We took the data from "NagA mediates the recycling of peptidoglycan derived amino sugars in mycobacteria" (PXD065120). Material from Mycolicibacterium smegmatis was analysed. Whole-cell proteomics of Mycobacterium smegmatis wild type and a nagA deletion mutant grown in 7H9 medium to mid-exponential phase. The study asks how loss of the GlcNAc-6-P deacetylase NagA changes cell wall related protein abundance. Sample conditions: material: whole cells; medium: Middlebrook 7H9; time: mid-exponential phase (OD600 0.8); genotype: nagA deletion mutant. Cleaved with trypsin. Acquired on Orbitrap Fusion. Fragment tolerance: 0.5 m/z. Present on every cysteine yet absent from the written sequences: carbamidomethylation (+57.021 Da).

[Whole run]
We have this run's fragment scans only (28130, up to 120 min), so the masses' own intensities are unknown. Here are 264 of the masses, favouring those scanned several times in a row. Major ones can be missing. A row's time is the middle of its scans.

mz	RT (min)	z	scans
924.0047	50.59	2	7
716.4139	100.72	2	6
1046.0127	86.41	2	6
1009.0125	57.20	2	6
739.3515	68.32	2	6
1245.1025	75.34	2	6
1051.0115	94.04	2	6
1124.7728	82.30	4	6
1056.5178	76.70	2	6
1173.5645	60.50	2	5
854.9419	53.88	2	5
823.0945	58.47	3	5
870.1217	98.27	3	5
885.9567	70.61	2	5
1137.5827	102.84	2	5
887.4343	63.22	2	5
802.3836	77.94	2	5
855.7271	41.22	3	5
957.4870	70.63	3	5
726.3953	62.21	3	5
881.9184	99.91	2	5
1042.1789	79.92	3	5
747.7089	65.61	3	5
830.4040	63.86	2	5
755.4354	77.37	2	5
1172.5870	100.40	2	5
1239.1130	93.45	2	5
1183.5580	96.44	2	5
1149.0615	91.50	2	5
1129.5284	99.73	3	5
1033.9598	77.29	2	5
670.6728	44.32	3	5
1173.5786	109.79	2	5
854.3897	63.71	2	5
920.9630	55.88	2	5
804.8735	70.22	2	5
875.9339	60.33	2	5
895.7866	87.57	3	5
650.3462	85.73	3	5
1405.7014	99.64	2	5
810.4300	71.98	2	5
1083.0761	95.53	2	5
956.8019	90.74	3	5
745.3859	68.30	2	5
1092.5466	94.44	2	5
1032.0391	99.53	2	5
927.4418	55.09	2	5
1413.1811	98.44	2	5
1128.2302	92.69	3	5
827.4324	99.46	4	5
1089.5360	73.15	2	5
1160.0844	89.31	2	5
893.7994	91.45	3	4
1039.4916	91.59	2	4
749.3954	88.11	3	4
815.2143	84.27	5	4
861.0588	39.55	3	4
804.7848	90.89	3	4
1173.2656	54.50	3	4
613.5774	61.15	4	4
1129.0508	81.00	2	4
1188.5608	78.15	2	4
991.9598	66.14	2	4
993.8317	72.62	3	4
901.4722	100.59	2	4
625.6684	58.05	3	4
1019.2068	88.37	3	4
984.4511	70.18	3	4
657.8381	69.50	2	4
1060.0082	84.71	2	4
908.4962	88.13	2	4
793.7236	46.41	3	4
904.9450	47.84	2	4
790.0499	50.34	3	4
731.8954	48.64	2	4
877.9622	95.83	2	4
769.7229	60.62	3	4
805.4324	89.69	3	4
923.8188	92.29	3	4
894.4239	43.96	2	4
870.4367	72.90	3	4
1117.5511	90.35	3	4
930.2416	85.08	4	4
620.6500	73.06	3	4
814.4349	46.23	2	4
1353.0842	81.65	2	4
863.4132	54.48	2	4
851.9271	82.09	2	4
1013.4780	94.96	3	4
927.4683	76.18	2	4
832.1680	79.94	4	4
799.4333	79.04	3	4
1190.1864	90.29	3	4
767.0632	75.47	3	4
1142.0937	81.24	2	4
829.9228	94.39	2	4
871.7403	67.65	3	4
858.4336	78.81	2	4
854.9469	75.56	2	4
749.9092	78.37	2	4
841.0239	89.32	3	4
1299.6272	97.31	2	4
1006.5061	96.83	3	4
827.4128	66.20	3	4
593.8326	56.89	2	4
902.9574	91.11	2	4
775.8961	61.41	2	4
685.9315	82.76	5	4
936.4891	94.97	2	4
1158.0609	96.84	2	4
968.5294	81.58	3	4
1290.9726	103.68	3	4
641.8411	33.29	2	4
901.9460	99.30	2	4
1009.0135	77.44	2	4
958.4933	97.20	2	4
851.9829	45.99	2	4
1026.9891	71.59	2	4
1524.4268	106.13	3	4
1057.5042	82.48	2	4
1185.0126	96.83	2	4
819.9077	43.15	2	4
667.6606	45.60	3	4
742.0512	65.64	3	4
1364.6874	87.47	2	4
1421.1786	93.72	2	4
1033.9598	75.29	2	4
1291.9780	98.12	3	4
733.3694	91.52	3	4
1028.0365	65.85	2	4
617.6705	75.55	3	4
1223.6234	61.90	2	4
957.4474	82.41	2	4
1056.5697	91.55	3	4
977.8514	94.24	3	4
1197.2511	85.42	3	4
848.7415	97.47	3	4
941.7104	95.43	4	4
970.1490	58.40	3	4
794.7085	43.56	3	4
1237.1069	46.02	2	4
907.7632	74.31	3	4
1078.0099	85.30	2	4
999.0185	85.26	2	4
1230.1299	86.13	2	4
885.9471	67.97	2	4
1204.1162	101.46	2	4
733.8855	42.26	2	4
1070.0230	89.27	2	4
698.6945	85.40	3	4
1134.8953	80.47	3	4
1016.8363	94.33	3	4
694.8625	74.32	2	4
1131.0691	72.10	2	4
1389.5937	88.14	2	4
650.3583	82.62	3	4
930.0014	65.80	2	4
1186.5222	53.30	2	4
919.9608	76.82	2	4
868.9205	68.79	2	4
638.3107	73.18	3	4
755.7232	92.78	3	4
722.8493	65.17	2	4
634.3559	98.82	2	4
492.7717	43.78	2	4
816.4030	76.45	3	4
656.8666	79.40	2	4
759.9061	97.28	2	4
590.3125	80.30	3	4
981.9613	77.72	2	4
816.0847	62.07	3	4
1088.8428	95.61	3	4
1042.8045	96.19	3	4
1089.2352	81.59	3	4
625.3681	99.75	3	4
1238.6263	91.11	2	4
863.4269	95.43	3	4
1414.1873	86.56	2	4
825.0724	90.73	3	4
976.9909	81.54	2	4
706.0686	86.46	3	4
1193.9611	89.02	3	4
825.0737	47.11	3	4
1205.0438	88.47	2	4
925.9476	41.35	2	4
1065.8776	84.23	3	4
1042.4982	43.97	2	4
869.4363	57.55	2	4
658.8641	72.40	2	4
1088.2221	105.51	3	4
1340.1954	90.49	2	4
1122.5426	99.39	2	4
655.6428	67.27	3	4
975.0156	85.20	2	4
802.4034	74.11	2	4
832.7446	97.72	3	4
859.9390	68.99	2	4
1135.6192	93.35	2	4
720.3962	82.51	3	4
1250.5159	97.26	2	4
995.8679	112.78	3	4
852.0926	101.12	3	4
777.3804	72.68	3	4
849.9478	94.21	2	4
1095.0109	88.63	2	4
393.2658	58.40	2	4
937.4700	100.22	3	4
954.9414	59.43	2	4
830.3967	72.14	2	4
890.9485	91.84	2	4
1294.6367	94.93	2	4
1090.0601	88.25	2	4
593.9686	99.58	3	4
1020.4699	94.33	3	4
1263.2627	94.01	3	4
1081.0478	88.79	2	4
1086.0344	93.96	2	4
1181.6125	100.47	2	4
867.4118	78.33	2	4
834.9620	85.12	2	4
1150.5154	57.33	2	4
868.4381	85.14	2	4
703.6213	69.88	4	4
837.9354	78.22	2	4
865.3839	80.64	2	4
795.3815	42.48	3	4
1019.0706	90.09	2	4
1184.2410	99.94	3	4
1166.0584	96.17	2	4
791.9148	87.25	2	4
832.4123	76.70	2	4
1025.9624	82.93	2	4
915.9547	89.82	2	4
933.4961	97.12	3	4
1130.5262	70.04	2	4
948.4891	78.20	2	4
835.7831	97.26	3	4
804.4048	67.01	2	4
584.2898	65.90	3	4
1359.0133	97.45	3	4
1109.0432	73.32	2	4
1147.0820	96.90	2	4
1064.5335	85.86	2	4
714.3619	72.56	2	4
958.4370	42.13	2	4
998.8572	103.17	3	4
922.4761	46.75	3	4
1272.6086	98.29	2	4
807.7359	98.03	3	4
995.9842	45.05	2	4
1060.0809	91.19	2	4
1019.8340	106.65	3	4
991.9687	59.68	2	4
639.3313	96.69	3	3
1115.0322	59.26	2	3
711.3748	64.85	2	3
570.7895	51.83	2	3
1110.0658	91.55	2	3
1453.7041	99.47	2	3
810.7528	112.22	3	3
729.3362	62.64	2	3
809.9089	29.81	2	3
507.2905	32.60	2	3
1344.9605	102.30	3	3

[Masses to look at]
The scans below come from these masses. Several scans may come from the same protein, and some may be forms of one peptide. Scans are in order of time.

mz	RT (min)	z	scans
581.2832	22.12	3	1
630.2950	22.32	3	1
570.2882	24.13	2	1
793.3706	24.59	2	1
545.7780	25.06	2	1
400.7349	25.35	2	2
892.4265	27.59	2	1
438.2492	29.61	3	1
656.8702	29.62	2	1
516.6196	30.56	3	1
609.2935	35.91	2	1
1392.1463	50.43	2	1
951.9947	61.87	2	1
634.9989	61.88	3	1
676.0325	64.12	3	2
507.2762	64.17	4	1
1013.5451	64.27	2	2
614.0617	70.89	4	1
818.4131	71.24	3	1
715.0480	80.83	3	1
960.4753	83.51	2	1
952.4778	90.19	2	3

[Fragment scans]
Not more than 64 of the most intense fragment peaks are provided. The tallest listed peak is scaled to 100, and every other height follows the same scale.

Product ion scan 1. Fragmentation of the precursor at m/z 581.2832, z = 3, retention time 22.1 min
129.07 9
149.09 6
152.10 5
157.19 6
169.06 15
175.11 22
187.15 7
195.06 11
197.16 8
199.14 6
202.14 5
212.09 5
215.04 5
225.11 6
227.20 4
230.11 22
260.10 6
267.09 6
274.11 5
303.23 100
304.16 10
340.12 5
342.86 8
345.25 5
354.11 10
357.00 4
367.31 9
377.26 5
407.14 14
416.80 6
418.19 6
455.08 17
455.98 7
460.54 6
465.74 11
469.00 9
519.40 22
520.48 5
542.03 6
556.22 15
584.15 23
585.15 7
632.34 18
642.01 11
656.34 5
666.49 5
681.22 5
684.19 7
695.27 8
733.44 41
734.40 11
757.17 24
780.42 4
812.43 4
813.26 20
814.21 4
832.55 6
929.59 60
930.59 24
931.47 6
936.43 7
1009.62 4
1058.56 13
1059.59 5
Peptide call: TQDDSHEPVTITDKR
Assignment confidence: almost certain, 99%
Close rivals: none found
From: Protein GrpE (grpE, A0QQC9)
Peak annotations:
175.11,y1
303.23,y2
152.10,y2++
418.19,y3
519.40,y4
260.10,y4++
632.34,y5
733.44,y6
367.31,y6++
832.55,y7
416.80,y7++
929.59,y8
465.74,y8++
1058.56,y9
642.01,y11++
757.17,y13++
230.11,b2
345.25,b3
684.19,b6
813.26,b7
407.14,b7++
556.22,b10++
157.19,y1-H2O
212.09,b2-H2O
202.14,a2
520.48,y4 iso1
734.40,y6 iso1
814.21,b7 iso1
930.59,y8 iso1
1059.59,y9 iso1

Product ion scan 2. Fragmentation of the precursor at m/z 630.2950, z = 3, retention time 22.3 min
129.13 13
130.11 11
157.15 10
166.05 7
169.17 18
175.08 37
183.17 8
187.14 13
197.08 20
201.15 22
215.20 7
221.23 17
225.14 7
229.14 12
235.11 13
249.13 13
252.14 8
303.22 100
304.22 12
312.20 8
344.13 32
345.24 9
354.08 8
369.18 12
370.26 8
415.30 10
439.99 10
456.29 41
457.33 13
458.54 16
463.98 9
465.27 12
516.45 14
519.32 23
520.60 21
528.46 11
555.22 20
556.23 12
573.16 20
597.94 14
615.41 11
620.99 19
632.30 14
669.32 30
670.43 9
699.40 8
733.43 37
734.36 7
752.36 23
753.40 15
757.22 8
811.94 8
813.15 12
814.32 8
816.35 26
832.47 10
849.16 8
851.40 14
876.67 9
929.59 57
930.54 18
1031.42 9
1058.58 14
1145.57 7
Compared with scan 1, the neutral mass is about 147.04 Da heavier. Recurring here: that scan's y4, y5, y6, y7, y8, y8++, y9 and y13++.
Peptide call: M(ox)TQDDSHEPVTITDKR
Assignment confidence: almost certain, 99%
Close rivals: none found
From: Protein GrpE (grpE, A0QQC9)
Peak annotations:
175.08,y1
303.22,y2
519.32,y4
632.30,y5
733.43,y6
832.47,y7
929.59,y8
465.27,y8++
1058.58,y9
699.40,y12++
757.22,y13++
249.13,b2
157.15,y1-H2O
456.29,y8-H2O++
734.36,y6 iso1
930.54,y8 iso1

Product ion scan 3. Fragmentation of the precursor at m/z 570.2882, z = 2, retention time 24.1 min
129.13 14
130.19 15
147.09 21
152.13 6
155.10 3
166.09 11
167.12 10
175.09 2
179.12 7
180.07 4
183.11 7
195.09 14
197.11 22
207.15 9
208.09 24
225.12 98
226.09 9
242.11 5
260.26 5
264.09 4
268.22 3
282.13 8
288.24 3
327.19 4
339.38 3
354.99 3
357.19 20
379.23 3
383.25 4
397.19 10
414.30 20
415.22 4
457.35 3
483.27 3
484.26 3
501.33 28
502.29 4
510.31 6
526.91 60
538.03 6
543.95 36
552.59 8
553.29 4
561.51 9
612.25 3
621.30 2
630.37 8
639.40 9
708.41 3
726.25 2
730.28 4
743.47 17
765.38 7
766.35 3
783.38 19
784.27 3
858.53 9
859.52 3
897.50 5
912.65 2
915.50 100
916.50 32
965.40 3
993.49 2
Peptide call: SHGDLESGPLK
Assignment confidence: almost certain, 99%
Close rivals: none found
From: Protein GrpE (grpE, A0QQC9)
Peak annotations:
147.09,y1
260.26,y2
357.19,y3
414.30,y4
501.33,y5
630.37,y6
743.47,y7
858.53,y8
915.50,y9
526.91,y10++
225.12,b2
282.13,b3
397.19,b4
510.31,b5
639.40,b6
726.25,b7
783.38,b8
993.49,b10
129.13,y1-H2O
130.19,y1-NH3
483.27,y5-H2O
897.50,y9-H2O
207.15,b2-H2O
208.09,b2-NH3
264.09,b3-H2O
379.23,b4-H2O
621.30,b6-H2O
708.41,b7-H2O
765.38,b8-H2O
197.11,a2
561.51,precursor-H2O++
415.22,y4 iso1
502.29,y5 iso1
766.35,b8-H2O iso1
784.27,b8 iso1
859.52,y8 iso1
916.50,y9 iso1

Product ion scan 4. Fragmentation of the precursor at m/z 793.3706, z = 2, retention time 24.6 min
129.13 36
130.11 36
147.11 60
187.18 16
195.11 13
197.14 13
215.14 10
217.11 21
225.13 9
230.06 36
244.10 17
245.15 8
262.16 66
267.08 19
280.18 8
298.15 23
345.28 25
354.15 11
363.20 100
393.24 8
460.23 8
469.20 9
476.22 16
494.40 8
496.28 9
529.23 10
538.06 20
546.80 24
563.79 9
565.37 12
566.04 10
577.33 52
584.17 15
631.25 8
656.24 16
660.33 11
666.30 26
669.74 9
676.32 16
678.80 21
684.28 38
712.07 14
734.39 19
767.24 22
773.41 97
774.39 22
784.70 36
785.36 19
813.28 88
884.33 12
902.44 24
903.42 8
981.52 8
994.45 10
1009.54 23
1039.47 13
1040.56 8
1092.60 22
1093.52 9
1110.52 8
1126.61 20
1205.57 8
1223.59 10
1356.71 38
Against scan 1, this peptide measures about 156.10 Da lighter. The peaks in common include scan 1's b2, b6 and b7. Shifted by that mass: that scan's y2 to 147.11 (y1 here), y3 to 262.16 (y2 here), y4 to 363.20 (y3 here), y5 to 476.22 (y4 here), y6 to 577.33 (y5 here).
Peptide call: TQDDSHEPVTITDK
Assignment confidence: almost certain, 99%
Close rivals: none found
From: Protein GrpE (grpE, A0QQC9)
Peak annotations:
147.11,y1
262.16,y2
363.20,y3
476.22,y4
577.33,y5
676.32,y6
773.41,y7
902.44,y8
1039.47,y9
1126.61,y10
563.79,y10++
1356.71,y12
678.80,y12++
230.06,b2
460.23,b4
684.28,b6
813.28,b7
1009.54,b9
1110.52,b10
1223.59,b11
129.13,y1-H2O
244.10,y2-H2O
529.23,b5-H2O
666.30,b6-H2O
1205.57,b11-H2O
656.24,a6
981.52,a9
345.28,b3 or y3-H2O
784.70,precursor-H2O++
774.39,y7 iso1
903.42,y8 iso1
1040.56,y9 iso1

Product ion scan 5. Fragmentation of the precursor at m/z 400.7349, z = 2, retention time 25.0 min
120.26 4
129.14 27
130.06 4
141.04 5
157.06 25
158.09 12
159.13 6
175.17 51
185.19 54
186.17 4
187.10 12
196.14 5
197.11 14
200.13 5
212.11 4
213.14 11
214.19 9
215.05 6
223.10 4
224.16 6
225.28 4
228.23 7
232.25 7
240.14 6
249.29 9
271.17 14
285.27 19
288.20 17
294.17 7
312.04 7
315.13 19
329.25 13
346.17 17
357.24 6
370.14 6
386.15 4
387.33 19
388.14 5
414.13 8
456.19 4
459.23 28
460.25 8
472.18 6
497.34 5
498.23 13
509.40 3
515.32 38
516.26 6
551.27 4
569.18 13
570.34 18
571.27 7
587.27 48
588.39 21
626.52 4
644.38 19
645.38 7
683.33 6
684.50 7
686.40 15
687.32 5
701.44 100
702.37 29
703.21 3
Peptide call: VGEQVIR
Assignment confidence: almost certain, 99%
Close rivals: none found
From: Protein GrpE (grpE, A0QQC9)
Peak annotations:
175.17,y1
288.20,y2
387.33,y3
515.32,y4
644.38,y5
701.44,y6
157.06,b2
414.13,b4
271.17,y2-NH3
497.34,y4-H2O
683.33,y6-H2O
129.14,a2
388.14,y3 iso1
516.26,y4 iso1
645.38,y5 iso1
702.37,y6 iso1

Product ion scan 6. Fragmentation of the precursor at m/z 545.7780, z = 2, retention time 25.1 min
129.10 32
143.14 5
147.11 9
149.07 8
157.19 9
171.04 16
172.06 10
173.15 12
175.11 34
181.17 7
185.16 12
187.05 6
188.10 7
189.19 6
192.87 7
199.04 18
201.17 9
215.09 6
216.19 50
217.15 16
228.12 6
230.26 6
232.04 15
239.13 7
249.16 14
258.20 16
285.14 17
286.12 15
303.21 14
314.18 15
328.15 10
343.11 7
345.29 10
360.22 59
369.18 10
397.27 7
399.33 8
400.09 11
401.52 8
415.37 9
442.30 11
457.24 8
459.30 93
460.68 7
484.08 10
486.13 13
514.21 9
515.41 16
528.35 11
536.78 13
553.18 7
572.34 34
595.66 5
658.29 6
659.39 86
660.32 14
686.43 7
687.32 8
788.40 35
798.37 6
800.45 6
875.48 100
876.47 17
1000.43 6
Peptide call: TNSESIVGAGR
Assignment confidence: almost certain, 99%
Close rivals: none found
From: Cholesterol oxidase (MSMEG_1604, A0QSU5)
Peak annotations:
175.11,y1
232.04,y2
360.22,y4
459.30,y5
230.26,y5++
572.34,y6
659.39,y7
788.40,y8
875.48,y9
216.19,b2
157.19,y1-H2O
215.09,y2-NH3
343.11,y4-NH3
442.30,y5-NH3
199.04,b2-NH3
188.10,a2
285.14,b3-H2O or y3-H2O
303.21,y3 or b3
536.78,precursor-H2O++
660.32,y7 iso1
876.47,y9 iso1

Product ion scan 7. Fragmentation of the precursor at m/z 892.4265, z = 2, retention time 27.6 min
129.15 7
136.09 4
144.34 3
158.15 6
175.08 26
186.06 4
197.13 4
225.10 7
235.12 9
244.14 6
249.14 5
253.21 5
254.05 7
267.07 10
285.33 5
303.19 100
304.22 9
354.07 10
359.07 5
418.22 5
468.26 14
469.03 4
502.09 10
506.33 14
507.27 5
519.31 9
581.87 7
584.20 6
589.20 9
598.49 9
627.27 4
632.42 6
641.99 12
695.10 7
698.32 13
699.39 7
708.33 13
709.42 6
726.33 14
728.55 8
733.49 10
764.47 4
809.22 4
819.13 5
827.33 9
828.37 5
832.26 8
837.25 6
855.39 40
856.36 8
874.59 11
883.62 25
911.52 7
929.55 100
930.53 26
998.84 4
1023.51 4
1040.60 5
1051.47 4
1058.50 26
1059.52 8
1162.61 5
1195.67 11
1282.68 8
Against scan 1, this peptide measures about 42.01 Da heavier. The peaks in common include scan 1's y2, y3, y4, y5, y6, y8, y9 and y11++. Moved by the same mass: that scan's b6 to 726.33, b7 to 855.39.
Peptide call: (ac)-TQDDSHEPVTITDKR
Assignment confidence: almost certain, 99%
Close rivals: none found
From: Protein GrpE (grpE, A0QQC9)
Peak annotations:
175.08,y1
303.19,y2
418.22,y3
519.31,y4
632.42,y5
733.49,y6
929.55,y8
1058.50,y9
1195.67,y10
598.49,y10++
1282.68,y11
641.99,y11++
502.09,b4
589.20,b5
726.33,b6
855.39,b7
1051.47,b9
158.15,y1-NH3
911.52,y8-H2O
1040.60,y9-H2O
254.05,b2-H2O
708.33,b6-H2O
837.25,b7-H2O
244.14,a2
359.07,a3
698.32,a6
827.33,a7
1023.51,a9
883.62,precursor-H2O++
709.42,b6-H2O iso1
856.36,b7 iso1
930.53,y8 iso1
1059.52,y9 iso1

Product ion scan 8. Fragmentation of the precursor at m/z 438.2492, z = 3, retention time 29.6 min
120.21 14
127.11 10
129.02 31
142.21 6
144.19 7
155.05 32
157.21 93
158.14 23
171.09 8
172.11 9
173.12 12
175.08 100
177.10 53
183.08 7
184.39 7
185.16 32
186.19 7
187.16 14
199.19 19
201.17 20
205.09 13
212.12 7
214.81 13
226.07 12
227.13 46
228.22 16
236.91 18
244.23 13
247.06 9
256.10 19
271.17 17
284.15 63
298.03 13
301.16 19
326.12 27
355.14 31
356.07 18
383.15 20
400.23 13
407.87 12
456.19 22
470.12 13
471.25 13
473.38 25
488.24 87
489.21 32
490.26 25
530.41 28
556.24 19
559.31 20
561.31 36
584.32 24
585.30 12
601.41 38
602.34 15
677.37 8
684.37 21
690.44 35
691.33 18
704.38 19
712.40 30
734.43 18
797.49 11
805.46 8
Peptide call: ALRDQQLIAER
Assignment confidence: almost certain, 99%
Close rivals: none found
From: Protein GrpE (grpE, A0QQC9)
Peak annotations:
175.08,y1
488.24,y4
601.41,y5
301.16,y5++
185.16,b2
171.09,b3++
456.19,b4
584.32,b5
712.40,b6
471.25,y4-NH3
157.21,a2 or y1-H2O
489.21,y4 iso1
585.30,b5 iso1
602.34,y5 iso1

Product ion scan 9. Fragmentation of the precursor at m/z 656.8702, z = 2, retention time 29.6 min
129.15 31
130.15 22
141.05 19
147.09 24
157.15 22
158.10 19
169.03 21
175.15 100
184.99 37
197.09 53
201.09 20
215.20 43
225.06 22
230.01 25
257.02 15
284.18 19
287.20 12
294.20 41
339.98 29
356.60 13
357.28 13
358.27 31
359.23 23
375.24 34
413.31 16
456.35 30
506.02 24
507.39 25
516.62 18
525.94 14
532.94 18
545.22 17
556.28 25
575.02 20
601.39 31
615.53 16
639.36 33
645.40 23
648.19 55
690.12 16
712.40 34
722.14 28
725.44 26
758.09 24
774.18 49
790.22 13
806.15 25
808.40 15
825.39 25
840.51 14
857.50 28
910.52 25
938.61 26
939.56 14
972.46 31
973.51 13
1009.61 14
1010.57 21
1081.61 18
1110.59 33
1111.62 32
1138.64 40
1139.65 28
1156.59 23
Same neutral mass as scan 8, at another charge and at about the same time. Shared peaks include that scan's b4, b6, y1 and y5.
Peptide call: ALRDQQLIAER
Assignment confidence: almost certain, 99%
Close rivals: none found
From: Protein GrpE (grpE, A0QQC9)
Peak annotations:
175.15,y1
375.24,y3
601.39,y5
857.50,y7
972.46,y8
456.35,b4
712.40,b6
825.39,b7
938.61,b8
1009.61,b9
1138.64,b10
287.20,y2-NH3
840.51,y7-NH3
808.40,b7-NH3
910.52,a8
157.15,a2 or y1-H2O
648.19,precursor-H2O++
939.56,b8 iso1
973.51,y8 iso1
1139.65,b10 iso1

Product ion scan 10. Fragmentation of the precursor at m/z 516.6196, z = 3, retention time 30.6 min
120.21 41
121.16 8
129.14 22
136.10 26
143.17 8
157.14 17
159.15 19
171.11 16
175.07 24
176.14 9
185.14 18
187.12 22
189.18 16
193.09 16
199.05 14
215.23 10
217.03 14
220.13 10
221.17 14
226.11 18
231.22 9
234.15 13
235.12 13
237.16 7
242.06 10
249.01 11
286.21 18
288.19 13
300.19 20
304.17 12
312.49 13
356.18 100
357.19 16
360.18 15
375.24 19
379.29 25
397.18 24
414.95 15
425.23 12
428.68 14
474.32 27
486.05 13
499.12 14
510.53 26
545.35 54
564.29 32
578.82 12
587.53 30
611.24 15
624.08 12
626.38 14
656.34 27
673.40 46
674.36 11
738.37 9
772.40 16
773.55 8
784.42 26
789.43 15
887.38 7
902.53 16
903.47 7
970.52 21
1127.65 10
Peptide call: ALVHPQIYNHSIR
Assignment confidence: almost certain, 99%
Close rivals: none found
From: Metal dependent phosphohydrolase (MSMEI_0869, I7G498)
Peak annotations:
175.07,y1
288.19,y2
375.24,y3
626.38,y5
789.43,y6
902.53,y7
1127.65,y9
564.29,y9++
185.14,b2
587.53,b10++
673.40,y11-H2O++
157.14,a2 or y1-H2O
136.10,immonium Y
903.47,y7 iso1

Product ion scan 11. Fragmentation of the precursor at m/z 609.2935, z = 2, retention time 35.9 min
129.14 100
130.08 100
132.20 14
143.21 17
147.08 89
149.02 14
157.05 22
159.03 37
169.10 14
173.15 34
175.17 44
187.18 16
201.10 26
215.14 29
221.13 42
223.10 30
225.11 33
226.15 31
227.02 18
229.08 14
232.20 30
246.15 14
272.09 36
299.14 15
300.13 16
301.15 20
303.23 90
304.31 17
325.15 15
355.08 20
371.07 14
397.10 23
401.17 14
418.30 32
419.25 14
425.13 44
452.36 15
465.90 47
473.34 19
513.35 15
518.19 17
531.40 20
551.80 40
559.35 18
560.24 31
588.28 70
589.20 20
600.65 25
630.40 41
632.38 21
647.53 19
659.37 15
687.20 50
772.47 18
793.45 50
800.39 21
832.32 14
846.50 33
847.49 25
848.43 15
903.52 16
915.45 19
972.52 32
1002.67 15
Peptide call: DGDHYVLDGVK
Assignment confidence: almost certain, 99%
Close rivals: none found
From: Acyl-CoA dehydrogenase (fadE9, I7G5S1)
Peak annotations:
147.08,y1
246.15,y2
303.23,y3
418.30,y4
531.40,y5
630.40,y6
793.45,y7
465.90,y8++
551.80,y10++
173.15,b2
425.13,b4
588.28,b5
687.20,b6
800.39,b7
915.45,b8
972.52,b9
129.14,y1-H2O
229.08,y2-NH3
513.35,y5-H2O
397.10,a4 or y7++
401.17,y4-NH3 or b7++
589.20,b5 iso1

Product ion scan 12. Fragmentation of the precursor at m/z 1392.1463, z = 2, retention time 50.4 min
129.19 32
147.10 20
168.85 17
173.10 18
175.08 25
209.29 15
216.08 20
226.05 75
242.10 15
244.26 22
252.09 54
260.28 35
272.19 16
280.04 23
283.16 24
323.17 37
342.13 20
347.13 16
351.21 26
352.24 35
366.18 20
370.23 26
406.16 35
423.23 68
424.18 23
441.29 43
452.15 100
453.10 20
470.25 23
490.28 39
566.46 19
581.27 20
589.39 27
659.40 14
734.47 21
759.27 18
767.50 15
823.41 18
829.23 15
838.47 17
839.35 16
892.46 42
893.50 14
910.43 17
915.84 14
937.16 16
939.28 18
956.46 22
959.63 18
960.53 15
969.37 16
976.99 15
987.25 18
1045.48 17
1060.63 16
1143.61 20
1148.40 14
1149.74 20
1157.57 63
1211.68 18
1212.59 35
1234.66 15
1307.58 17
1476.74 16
Peptide call: EPAATPQGSAPASAAPETGGDSDEVTELK
Assignment confidence: highly likely, 90%
Close rivals: none found
From: Protein GrpE (grpE, A0QQC9)
Peak annotations:
147.10,y1
260.28,y2
490.28,y4
589.39,y5
1149.74,y11
1476.74,y14
1157.57,y24++
470.25,b5
910.43,b10
1307.58,b15
129.19,y1-H2O
242.10,y2-H2O
209.29,b2-H2O
280.04,b3-H2O
351.21,b4-H2O
452.15,b5-H2O
734.47,b8-H2O
892.46,b10-H2O
1060.63,b12-H2O
1148.40,b13-NH3
453.10,b5-H2O iso1

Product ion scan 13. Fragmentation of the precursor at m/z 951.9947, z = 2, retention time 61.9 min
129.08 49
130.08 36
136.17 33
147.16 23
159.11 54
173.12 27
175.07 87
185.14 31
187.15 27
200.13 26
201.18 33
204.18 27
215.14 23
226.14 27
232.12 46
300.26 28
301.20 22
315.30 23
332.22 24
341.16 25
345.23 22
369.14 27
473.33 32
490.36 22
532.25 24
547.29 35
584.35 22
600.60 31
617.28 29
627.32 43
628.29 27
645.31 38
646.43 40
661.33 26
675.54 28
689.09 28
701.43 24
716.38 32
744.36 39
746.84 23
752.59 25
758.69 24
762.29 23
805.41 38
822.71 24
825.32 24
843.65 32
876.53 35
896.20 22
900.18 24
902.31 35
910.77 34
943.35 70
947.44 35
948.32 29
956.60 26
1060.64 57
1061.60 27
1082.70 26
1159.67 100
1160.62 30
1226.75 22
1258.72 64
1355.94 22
Peptide call: SFTATHVVLAAGTWGTQR
Assignment confidence: highly likely, 90%
Close rivals: none found
From: Cholesterol oxidase (MSMEG_1604, A0QSU5)
Peak annotations:
175.07,y1
805.41,y7
876.53,y8
947.44,y9
1060.64,y10
1159.67,y11
1258.72,y12
645.31,b6
744.36,b7
843.65,b8
956.60,b9
490.36,b5-H2O
627.32,b6-H2O
617.28,a6
716.38,a7
943.35,precursor-H2O++
159.11,immonium W
1061.60,y10 iso1
1160.62,y11 iso1

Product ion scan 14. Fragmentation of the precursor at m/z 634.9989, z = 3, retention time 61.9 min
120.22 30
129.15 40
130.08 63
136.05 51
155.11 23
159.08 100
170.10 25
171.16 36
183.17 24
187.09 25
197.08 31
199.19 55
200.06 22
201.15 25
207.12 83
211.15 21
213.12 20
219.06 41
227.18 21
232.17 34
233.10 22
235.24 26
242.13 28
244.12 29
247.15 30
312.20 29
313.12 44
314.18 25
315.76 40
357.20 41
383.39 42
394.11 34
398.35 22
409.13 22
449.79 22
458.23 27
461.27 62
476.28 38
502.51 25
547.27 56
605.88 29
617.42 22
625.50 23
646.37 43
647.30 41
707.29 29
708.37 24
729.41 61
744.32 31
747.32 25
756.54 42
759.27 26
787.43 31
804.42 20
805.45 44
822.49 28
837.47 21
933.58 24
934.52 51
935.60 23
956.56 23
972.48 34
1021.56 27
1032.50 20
The same neutral mass as scan 13, in a different charge state and at about the same time. Shared peaks include that scan's b7, b9 and y7.
Peptide call: SFTATHVVLAAGTWGTQR
Assignment confidence: highly likely, 90%
Close rivals: none found
From: Cholesterol oxidase (MSMEG_1604, A0QSU5)
Peak annotations:
461.27,y4
805.45,y7
235.24,b2
744.32,b7
956.56,b9
207.12,a2
120.22,immonium F
159.08,immonium W

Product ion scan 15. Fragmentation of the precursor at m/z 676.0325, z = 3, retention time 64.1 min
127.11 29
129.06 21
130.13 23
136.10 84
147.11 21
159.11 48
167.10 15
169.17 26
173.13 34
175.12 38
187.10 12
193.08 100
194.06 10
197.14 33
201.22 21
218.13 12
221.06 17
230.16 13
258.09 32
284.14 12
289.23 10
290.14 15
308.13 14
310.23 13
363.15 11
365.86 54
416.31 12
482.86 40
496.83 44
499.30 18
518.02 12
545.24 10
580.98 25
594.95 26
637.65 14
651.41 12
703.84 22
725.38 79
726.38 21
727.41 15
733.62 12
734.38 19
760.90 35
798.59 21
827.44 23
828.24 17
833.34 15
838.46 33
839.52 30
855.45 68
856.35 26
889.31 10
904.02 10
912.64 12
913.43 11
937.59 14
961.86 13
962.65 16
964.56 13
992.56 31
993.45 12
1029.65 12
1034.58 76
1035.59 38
Peptide call: DRDGGLLAGHPVIPENPLR
Assignment confidence: almost certain, 99%
Close rivals: none found
From: Choloylglycine hydrolase, putative (MSMEG_5454, A0R3F5)
Peak annotations:
175.12,y1
193.08,y3++
499.30,y4
725.38,y6
838.46,y7
937.59,y8
1034.58,y9
518.02,y9++
855.45,b9
992.56,b10
496.83,b10++
545.24,b11++
594.95,b12++
651.41,b13++
726.38,y6 iso1
856.35,b9 iso1
993.45,b10 iso1
1035.59,y9 iso1

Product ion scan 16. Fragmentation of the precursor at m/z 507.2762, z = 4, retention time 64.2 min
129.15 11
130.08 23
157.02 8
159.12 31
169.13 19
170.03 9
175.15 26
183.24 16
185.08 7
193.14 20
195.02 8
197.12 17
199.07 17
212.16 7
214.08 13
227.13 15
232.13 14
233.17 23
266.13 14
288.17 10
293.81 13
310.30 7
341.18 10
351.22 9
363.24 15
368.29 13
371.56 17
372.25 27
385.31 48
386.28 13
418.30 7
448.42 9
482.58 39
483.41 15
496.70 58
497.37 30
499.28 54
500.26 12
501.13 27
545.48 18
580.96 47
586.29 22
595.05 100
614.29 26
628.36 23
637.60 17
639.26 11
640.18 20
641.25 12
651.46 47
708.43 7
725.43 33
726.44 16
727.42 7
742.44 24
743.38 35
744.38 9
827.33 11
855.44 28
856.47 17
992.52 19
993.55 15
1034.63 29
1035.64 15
Same neutral mass as scan 15, in a different charge state and at about the same time. Shared peaks include that scan's b11++, b12++, b13++, y1, y3++, y4, y6 and y9.
Peptide call: DRDGGLLAGHPVIPENPLR
Assignment confidence: almost certain, 99%
Close rivals: none found
From: Choloylglycine hydrolase, putative (MSMEG_5454, A0R3F5)
Peak annotations:
175.15,y1
288.17,y2
385.31,y3
193.14,y3++
499.28,y4
628.36,y5
725.43,y6
363.24,y6++
1034.63,y9
501.13,b5
614.29,b6
727.42,b7
855.44,b9
992.52,b10
496.70,b10++
545.48,b11++
595.05,b12++
651.46,b13++
157.02,y1-H2O
368.29,y3-NH3
708.43,y6-NH3
185.08,b3-H2O++
386.28,y3 iso1
500.26,y4 iso1
726.44,y6 iso1
856.47,b9 iso1
993.55,b10 iso1
1035.64,y9 iso1

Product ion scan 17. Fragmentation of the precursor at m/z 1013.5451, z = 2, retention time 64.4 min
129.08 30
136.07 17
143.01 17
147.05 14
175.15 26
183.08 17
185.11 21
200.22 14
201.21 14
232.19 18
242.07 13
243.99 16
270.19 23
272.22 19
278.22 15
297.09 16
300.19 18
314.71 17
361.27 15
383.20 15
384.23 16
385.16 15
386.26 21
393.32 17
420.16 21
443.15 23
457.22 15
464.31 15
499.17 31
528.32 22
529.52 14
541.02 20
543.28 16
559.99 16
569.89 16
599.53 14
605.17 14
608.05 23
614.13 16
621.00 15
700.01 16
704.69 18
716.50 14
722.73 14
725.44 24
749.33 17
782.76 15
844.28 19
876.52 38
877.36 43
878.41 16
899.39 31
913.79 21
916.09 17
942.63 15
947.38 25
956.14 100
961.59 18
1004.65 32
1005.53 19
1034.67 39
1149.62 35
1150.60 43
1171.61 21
The same neutral mass as scan 15, at another charge and at about the same time. Recurring here: that scan's y1, y4, y6 and y9.
Peptide call: DRDGGLLAGHPVIPENPLR
Assignment confidence: almost certain, 99%
Close rivals: none found
From: Choloylglycine hydrolase, putative (MSMEG_5454, A0R3F5)
Peak annotations:
175.15,y1
499.17,y4
725.44,y6
1034.67,y9
956.14,y18++
272.22,b2
270.19,y2-H2O
1171.61,y10 or b12-NH3
1004.65,precursor-H2O++

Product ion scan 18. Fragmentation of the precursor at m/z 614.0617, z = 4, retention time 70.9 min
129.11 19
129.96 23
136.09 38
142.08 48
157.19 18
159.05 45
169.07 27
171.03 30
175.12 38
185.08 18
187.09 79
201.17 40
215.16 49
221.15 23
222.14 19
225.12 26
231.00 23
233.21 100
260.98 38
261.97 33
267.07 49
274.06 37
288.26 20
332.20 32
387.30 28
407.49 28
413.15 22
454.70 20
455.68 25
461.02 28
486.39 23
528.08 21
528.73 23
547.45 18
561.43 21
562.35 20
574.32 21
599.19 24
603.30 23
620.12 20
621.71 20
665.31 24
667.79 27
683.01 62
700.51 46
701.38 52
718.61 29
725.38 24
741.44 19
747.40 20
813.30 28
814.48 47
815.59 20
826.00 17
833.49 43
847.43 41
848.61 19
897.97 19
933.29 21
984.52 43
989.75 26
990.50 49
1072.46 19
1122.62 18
Peptide call: ITPYALEWDDKHHFPTDVLR
Assignment confidence: almost certain, 99%
Close rivals: none found
From: Acyl-CoA dehydrogenase (fadE9, I7G5S1)
Peak annotations:
175.12,y1
288.26,y2
387.30,y3
603.30,y5
700.51,y6
847.43,y7
984.52,y8
561.43,y9++
683.01,y11++
455.68,y11+++
833.49,y13++
897.97,y14++
599.19,y14+++
215.16,b2
187.09,a2
136.09,immonium Y
159.05,immonium W
848.61,y7 iso1

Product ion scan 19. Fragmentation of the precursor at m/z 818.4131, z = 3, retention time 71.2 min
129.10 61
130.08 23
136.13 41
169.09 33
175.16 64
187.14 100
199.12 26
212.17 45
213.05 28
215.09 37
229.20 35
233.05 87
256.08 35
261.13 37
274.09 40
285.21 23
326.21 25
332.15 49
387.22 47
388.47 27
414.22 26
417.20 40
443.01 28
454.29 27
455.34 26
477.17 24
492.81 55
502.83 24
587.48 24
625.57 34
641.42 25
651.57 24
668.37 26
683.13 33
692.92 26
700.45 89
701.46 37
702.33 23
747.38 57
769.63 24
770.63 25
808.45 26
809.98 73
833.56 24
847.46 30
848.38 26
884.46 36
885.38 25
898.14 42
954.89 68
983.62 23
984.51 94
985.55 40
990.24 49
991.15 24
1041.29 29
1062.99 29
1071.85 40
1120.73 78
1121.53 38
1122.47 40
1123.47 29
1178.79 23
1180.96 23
The same neutral mass as scan 18, in a different charge state and at about the same time. The peaks in common include scan 18's y1, y3, y6, y7, y8, y11++, y13++ and y14++.
Peptide call: ITPYALEWDDKHHFPTDVLR
Assignment confidence: almost certain, 99%
Close rivals: none found
From: Acyl-CoA dehydrogenase (fadE9, I7G5S1)
Peak annotations:
175.16,y1
387.22,y3
700.45,y6
847.46,y7
984.51,y8
492.81,y8++
1121.53,y9
625.57,y10++
417.20,y10+++
683.13,y11++
833.56,y13++
898.14,y14++
954.89,y15++
990.24,y16++
1071.85,y17++
747.38,y18+++
215.09,b2
651.57,b16+++
641.42,b6-H2O
187.14,a2
1062.99,y17-NH3++ or y17-H2O++
136.13,immonium Y
701.46,y6 iso1
985.55,y8 iso1

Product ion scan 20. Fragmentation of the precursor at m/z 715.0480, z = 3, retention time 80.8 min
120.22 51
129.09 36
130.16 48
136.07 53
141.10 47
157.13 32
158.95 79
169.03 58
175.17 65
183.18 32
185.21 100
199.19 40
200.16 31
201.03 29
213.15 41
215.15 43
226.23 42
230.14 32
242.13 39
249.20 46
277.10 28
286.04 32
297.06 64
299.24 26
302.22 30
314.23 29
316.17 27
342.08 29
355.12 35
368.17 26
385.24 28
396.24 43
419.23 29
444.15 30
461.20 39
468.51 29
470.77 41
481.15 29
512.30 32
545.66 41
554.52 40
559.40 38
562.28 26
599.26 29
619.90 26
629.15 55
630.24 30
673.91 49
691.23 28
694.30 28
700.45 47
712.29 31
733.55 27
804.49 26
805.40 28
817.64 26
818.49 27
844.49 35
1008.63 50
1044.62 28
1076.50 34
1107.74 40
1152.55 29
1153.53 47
Peptide call: LVPAGAVLTVDVGNHAYSFGR
Assignment confidence: highly likely, 90%
Close rivals: none found
From: Thiamine pyrophosphate enzyme-like TPP binding protein (MSMEI_5442, I7FSS5)
Peak annotations:
175.17,y1
629.15,y5
700.45,y6
419.23,y7++
1008.63,y9
1107.74,y10
554.52,y10++
712.29,y13++
213.15,b2
461.20,b10++
157.13,y1-H2O
804.49,b9-H2O
185.21,a2
120.22,immonium F
136.07,immonium Y
630.24,y5 iso1

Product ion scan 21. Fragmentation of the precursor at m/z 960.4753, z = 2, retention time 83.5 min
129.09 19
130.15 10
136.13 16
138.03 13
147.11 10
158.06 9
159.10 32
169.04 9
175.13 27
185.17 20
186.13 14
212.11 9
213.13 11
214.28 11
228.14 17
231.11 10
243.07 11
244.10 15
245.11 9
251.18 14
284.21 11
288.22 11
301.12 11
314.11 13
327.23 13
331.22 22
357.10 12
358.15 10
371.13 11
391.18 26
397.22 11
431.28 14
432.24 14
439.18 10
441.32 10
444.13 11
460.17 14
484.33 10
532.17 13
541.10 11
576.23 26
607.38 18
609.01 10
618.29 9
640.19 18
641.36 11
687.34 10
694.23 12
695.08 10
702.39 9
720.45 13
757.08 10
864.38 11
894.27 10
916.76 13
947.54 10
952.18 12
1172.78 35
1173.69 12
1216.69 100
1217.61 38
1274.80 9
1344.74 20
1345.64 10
Peptide call: M(ox)GWNAQPTAQVIFEGVR
Assignment confidence: almost certain, 99%
Close rivals: none found
From: Acyl-CoA dehydrogenase (fadE9, I7G5S1)
Peak annotations:
175.13,y1
331.22,y3
460.17,y4
607.38,y5
720.45,y6
947.54,y8
1216.69,y11
609.01,y11++
1344.74,y12
391.18,b3
576.23,b5
158.06,y1-NH3
702.39,y6-H2O
687.34,b6-NH3
159.10,immonium W
1217.61,y11 iso1
1345.64,y12 iso1

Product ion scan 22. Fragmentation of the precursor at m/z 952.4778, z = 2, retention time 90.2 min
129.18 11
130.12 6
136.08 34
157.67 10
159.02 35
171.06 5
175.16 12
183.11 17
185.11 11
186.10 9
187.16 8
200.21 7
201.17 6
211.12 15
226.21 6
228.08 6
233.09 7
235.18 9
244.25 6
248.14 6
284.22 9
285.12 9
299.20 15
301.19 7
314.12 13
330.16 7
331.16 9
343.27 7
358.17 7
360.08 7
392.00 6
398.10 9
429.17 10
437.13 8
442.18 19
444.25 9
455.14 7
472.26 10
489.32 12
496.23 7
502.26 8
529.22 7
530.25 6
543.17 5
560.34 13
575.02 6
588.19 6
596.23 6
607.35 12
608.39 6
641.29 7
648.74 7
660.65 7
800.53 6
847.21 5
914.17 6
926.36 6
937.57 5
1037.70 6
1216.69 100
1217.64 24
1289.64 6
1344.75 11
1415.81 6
Against scan 21, this peptide measures about 15.99 Da lighter. The peaks in common include scan 21's y1, y3, y5, y11 and y12.
Peptide call: MGWNAQPTAQVIFEGVR
Assignment confidence: highly likely, 90%
Close rivals: none found
From: Acyl-CoA dehydrogenase (fadE9, I7G5S1)
Peak annotations:
175.16,y1
331.16,y3
607.35,y5
1216.69,y11
1344.75,y12
1415.81,y13
489.32,b4
314.12,y3-NH3
442.18,y4-H2O
171.06,b2-H2O
358.17,b3-NH3
472.26,b4-NH3
543.17,b5-NH3
560.34,b5 or y10++
159.02,immonium W
608.39,y5 iso1
1217.64,y11 iso1

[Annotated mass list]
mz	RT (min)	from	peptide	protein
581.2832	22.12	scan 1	TQDDSHEPVTITDKR	grpE
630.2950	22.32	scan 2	M(ox)TQDDSHEPVTITDKR	grpE
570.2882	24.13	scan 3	SHGDLESGPLK	grpE
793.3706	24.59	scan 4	TQDDSHEPVTITDK	grpE
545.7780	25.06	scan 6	TNSESIVGAGR	Cholesterol oxidase (A0QSU5)
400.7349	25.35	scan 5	VGEQVIR	grpE
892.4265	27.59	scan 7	(ac)-TQDDSHEPVTITDKR	grpE
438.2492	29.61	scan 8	ALRDQQLIAER	grpE
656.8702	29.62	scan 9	ALRDQQLIAER	grpE
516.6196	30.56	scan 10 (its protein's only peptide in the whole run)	ALVHPQIYNHSIR	Metal dependent phosphohydrolase (I7G498) (rests on one peptide)
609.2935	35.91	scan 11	DGDHYVLDGVK	fadE9
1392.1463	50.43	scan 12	EPAATPQGSAPASAAPETGGDSDEVTELK	grpE
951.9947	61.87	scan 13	SFTATHVVLAAGTWGTQR	Cholesterol oxidase (A0QSU5)
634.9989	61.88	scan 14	SFTATHVVLAAGTWGTQR	Cholesterol oxidase (A0QSU5)
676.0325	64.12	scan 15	DRDGGLLAGHPVIPENPLR	Choloylglycine hydrolase, putative (A0R3F5)
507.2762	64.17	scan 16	DRDGGLLAGHPVIPENPLR	Choloylglycine hydrolase, putative (A0R3F5)
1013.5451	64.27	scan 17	DRDGGLLAGHPVIPENPLR	Choloylglycine hydrolase, putative (A0R3F5)
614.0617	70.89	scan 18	ITPYALEWDDKHHFPTDVLR	fadE9
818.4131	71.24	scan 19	ITPYALEWDDKHHFPTDVLR	fadE9
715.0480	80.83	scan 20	LVPAGAVLTVDVGNHAYSFGR	Thiamine pyrophosphate enzyme-like TPP binding protein (I7FSS5)
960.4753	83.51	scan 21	M(ox)GWNAQPTAQVIFEGVR	fadE9
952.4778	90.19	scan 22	MGWNAQPTAQVIFEGVR	fadE9

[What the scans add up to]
- Scans 1, 2, 3, 4, 5, 7, 8, 9 and 12: 7 peptides of Protein GrpE (grpE, A0QQC9). These scans cover residues 1-16, 27-55, 72-82, 103-113 and 167-173 of its 216 residues.
- Scans 6, 13 and 14: 2 peptides of Cholesterol oxidase (MSMEG_1604, A0QSU5). These scans cover residues 258-275 and 299-309 of its 578 residues.
- Scans 11, 18, 19, 21 and 22: 3 peptides of Acyl-CoA dehydrogenase (fadE9, I7G5S1). These scans cover residues 25-44, 144-154 and 201-217 of its 395 residues.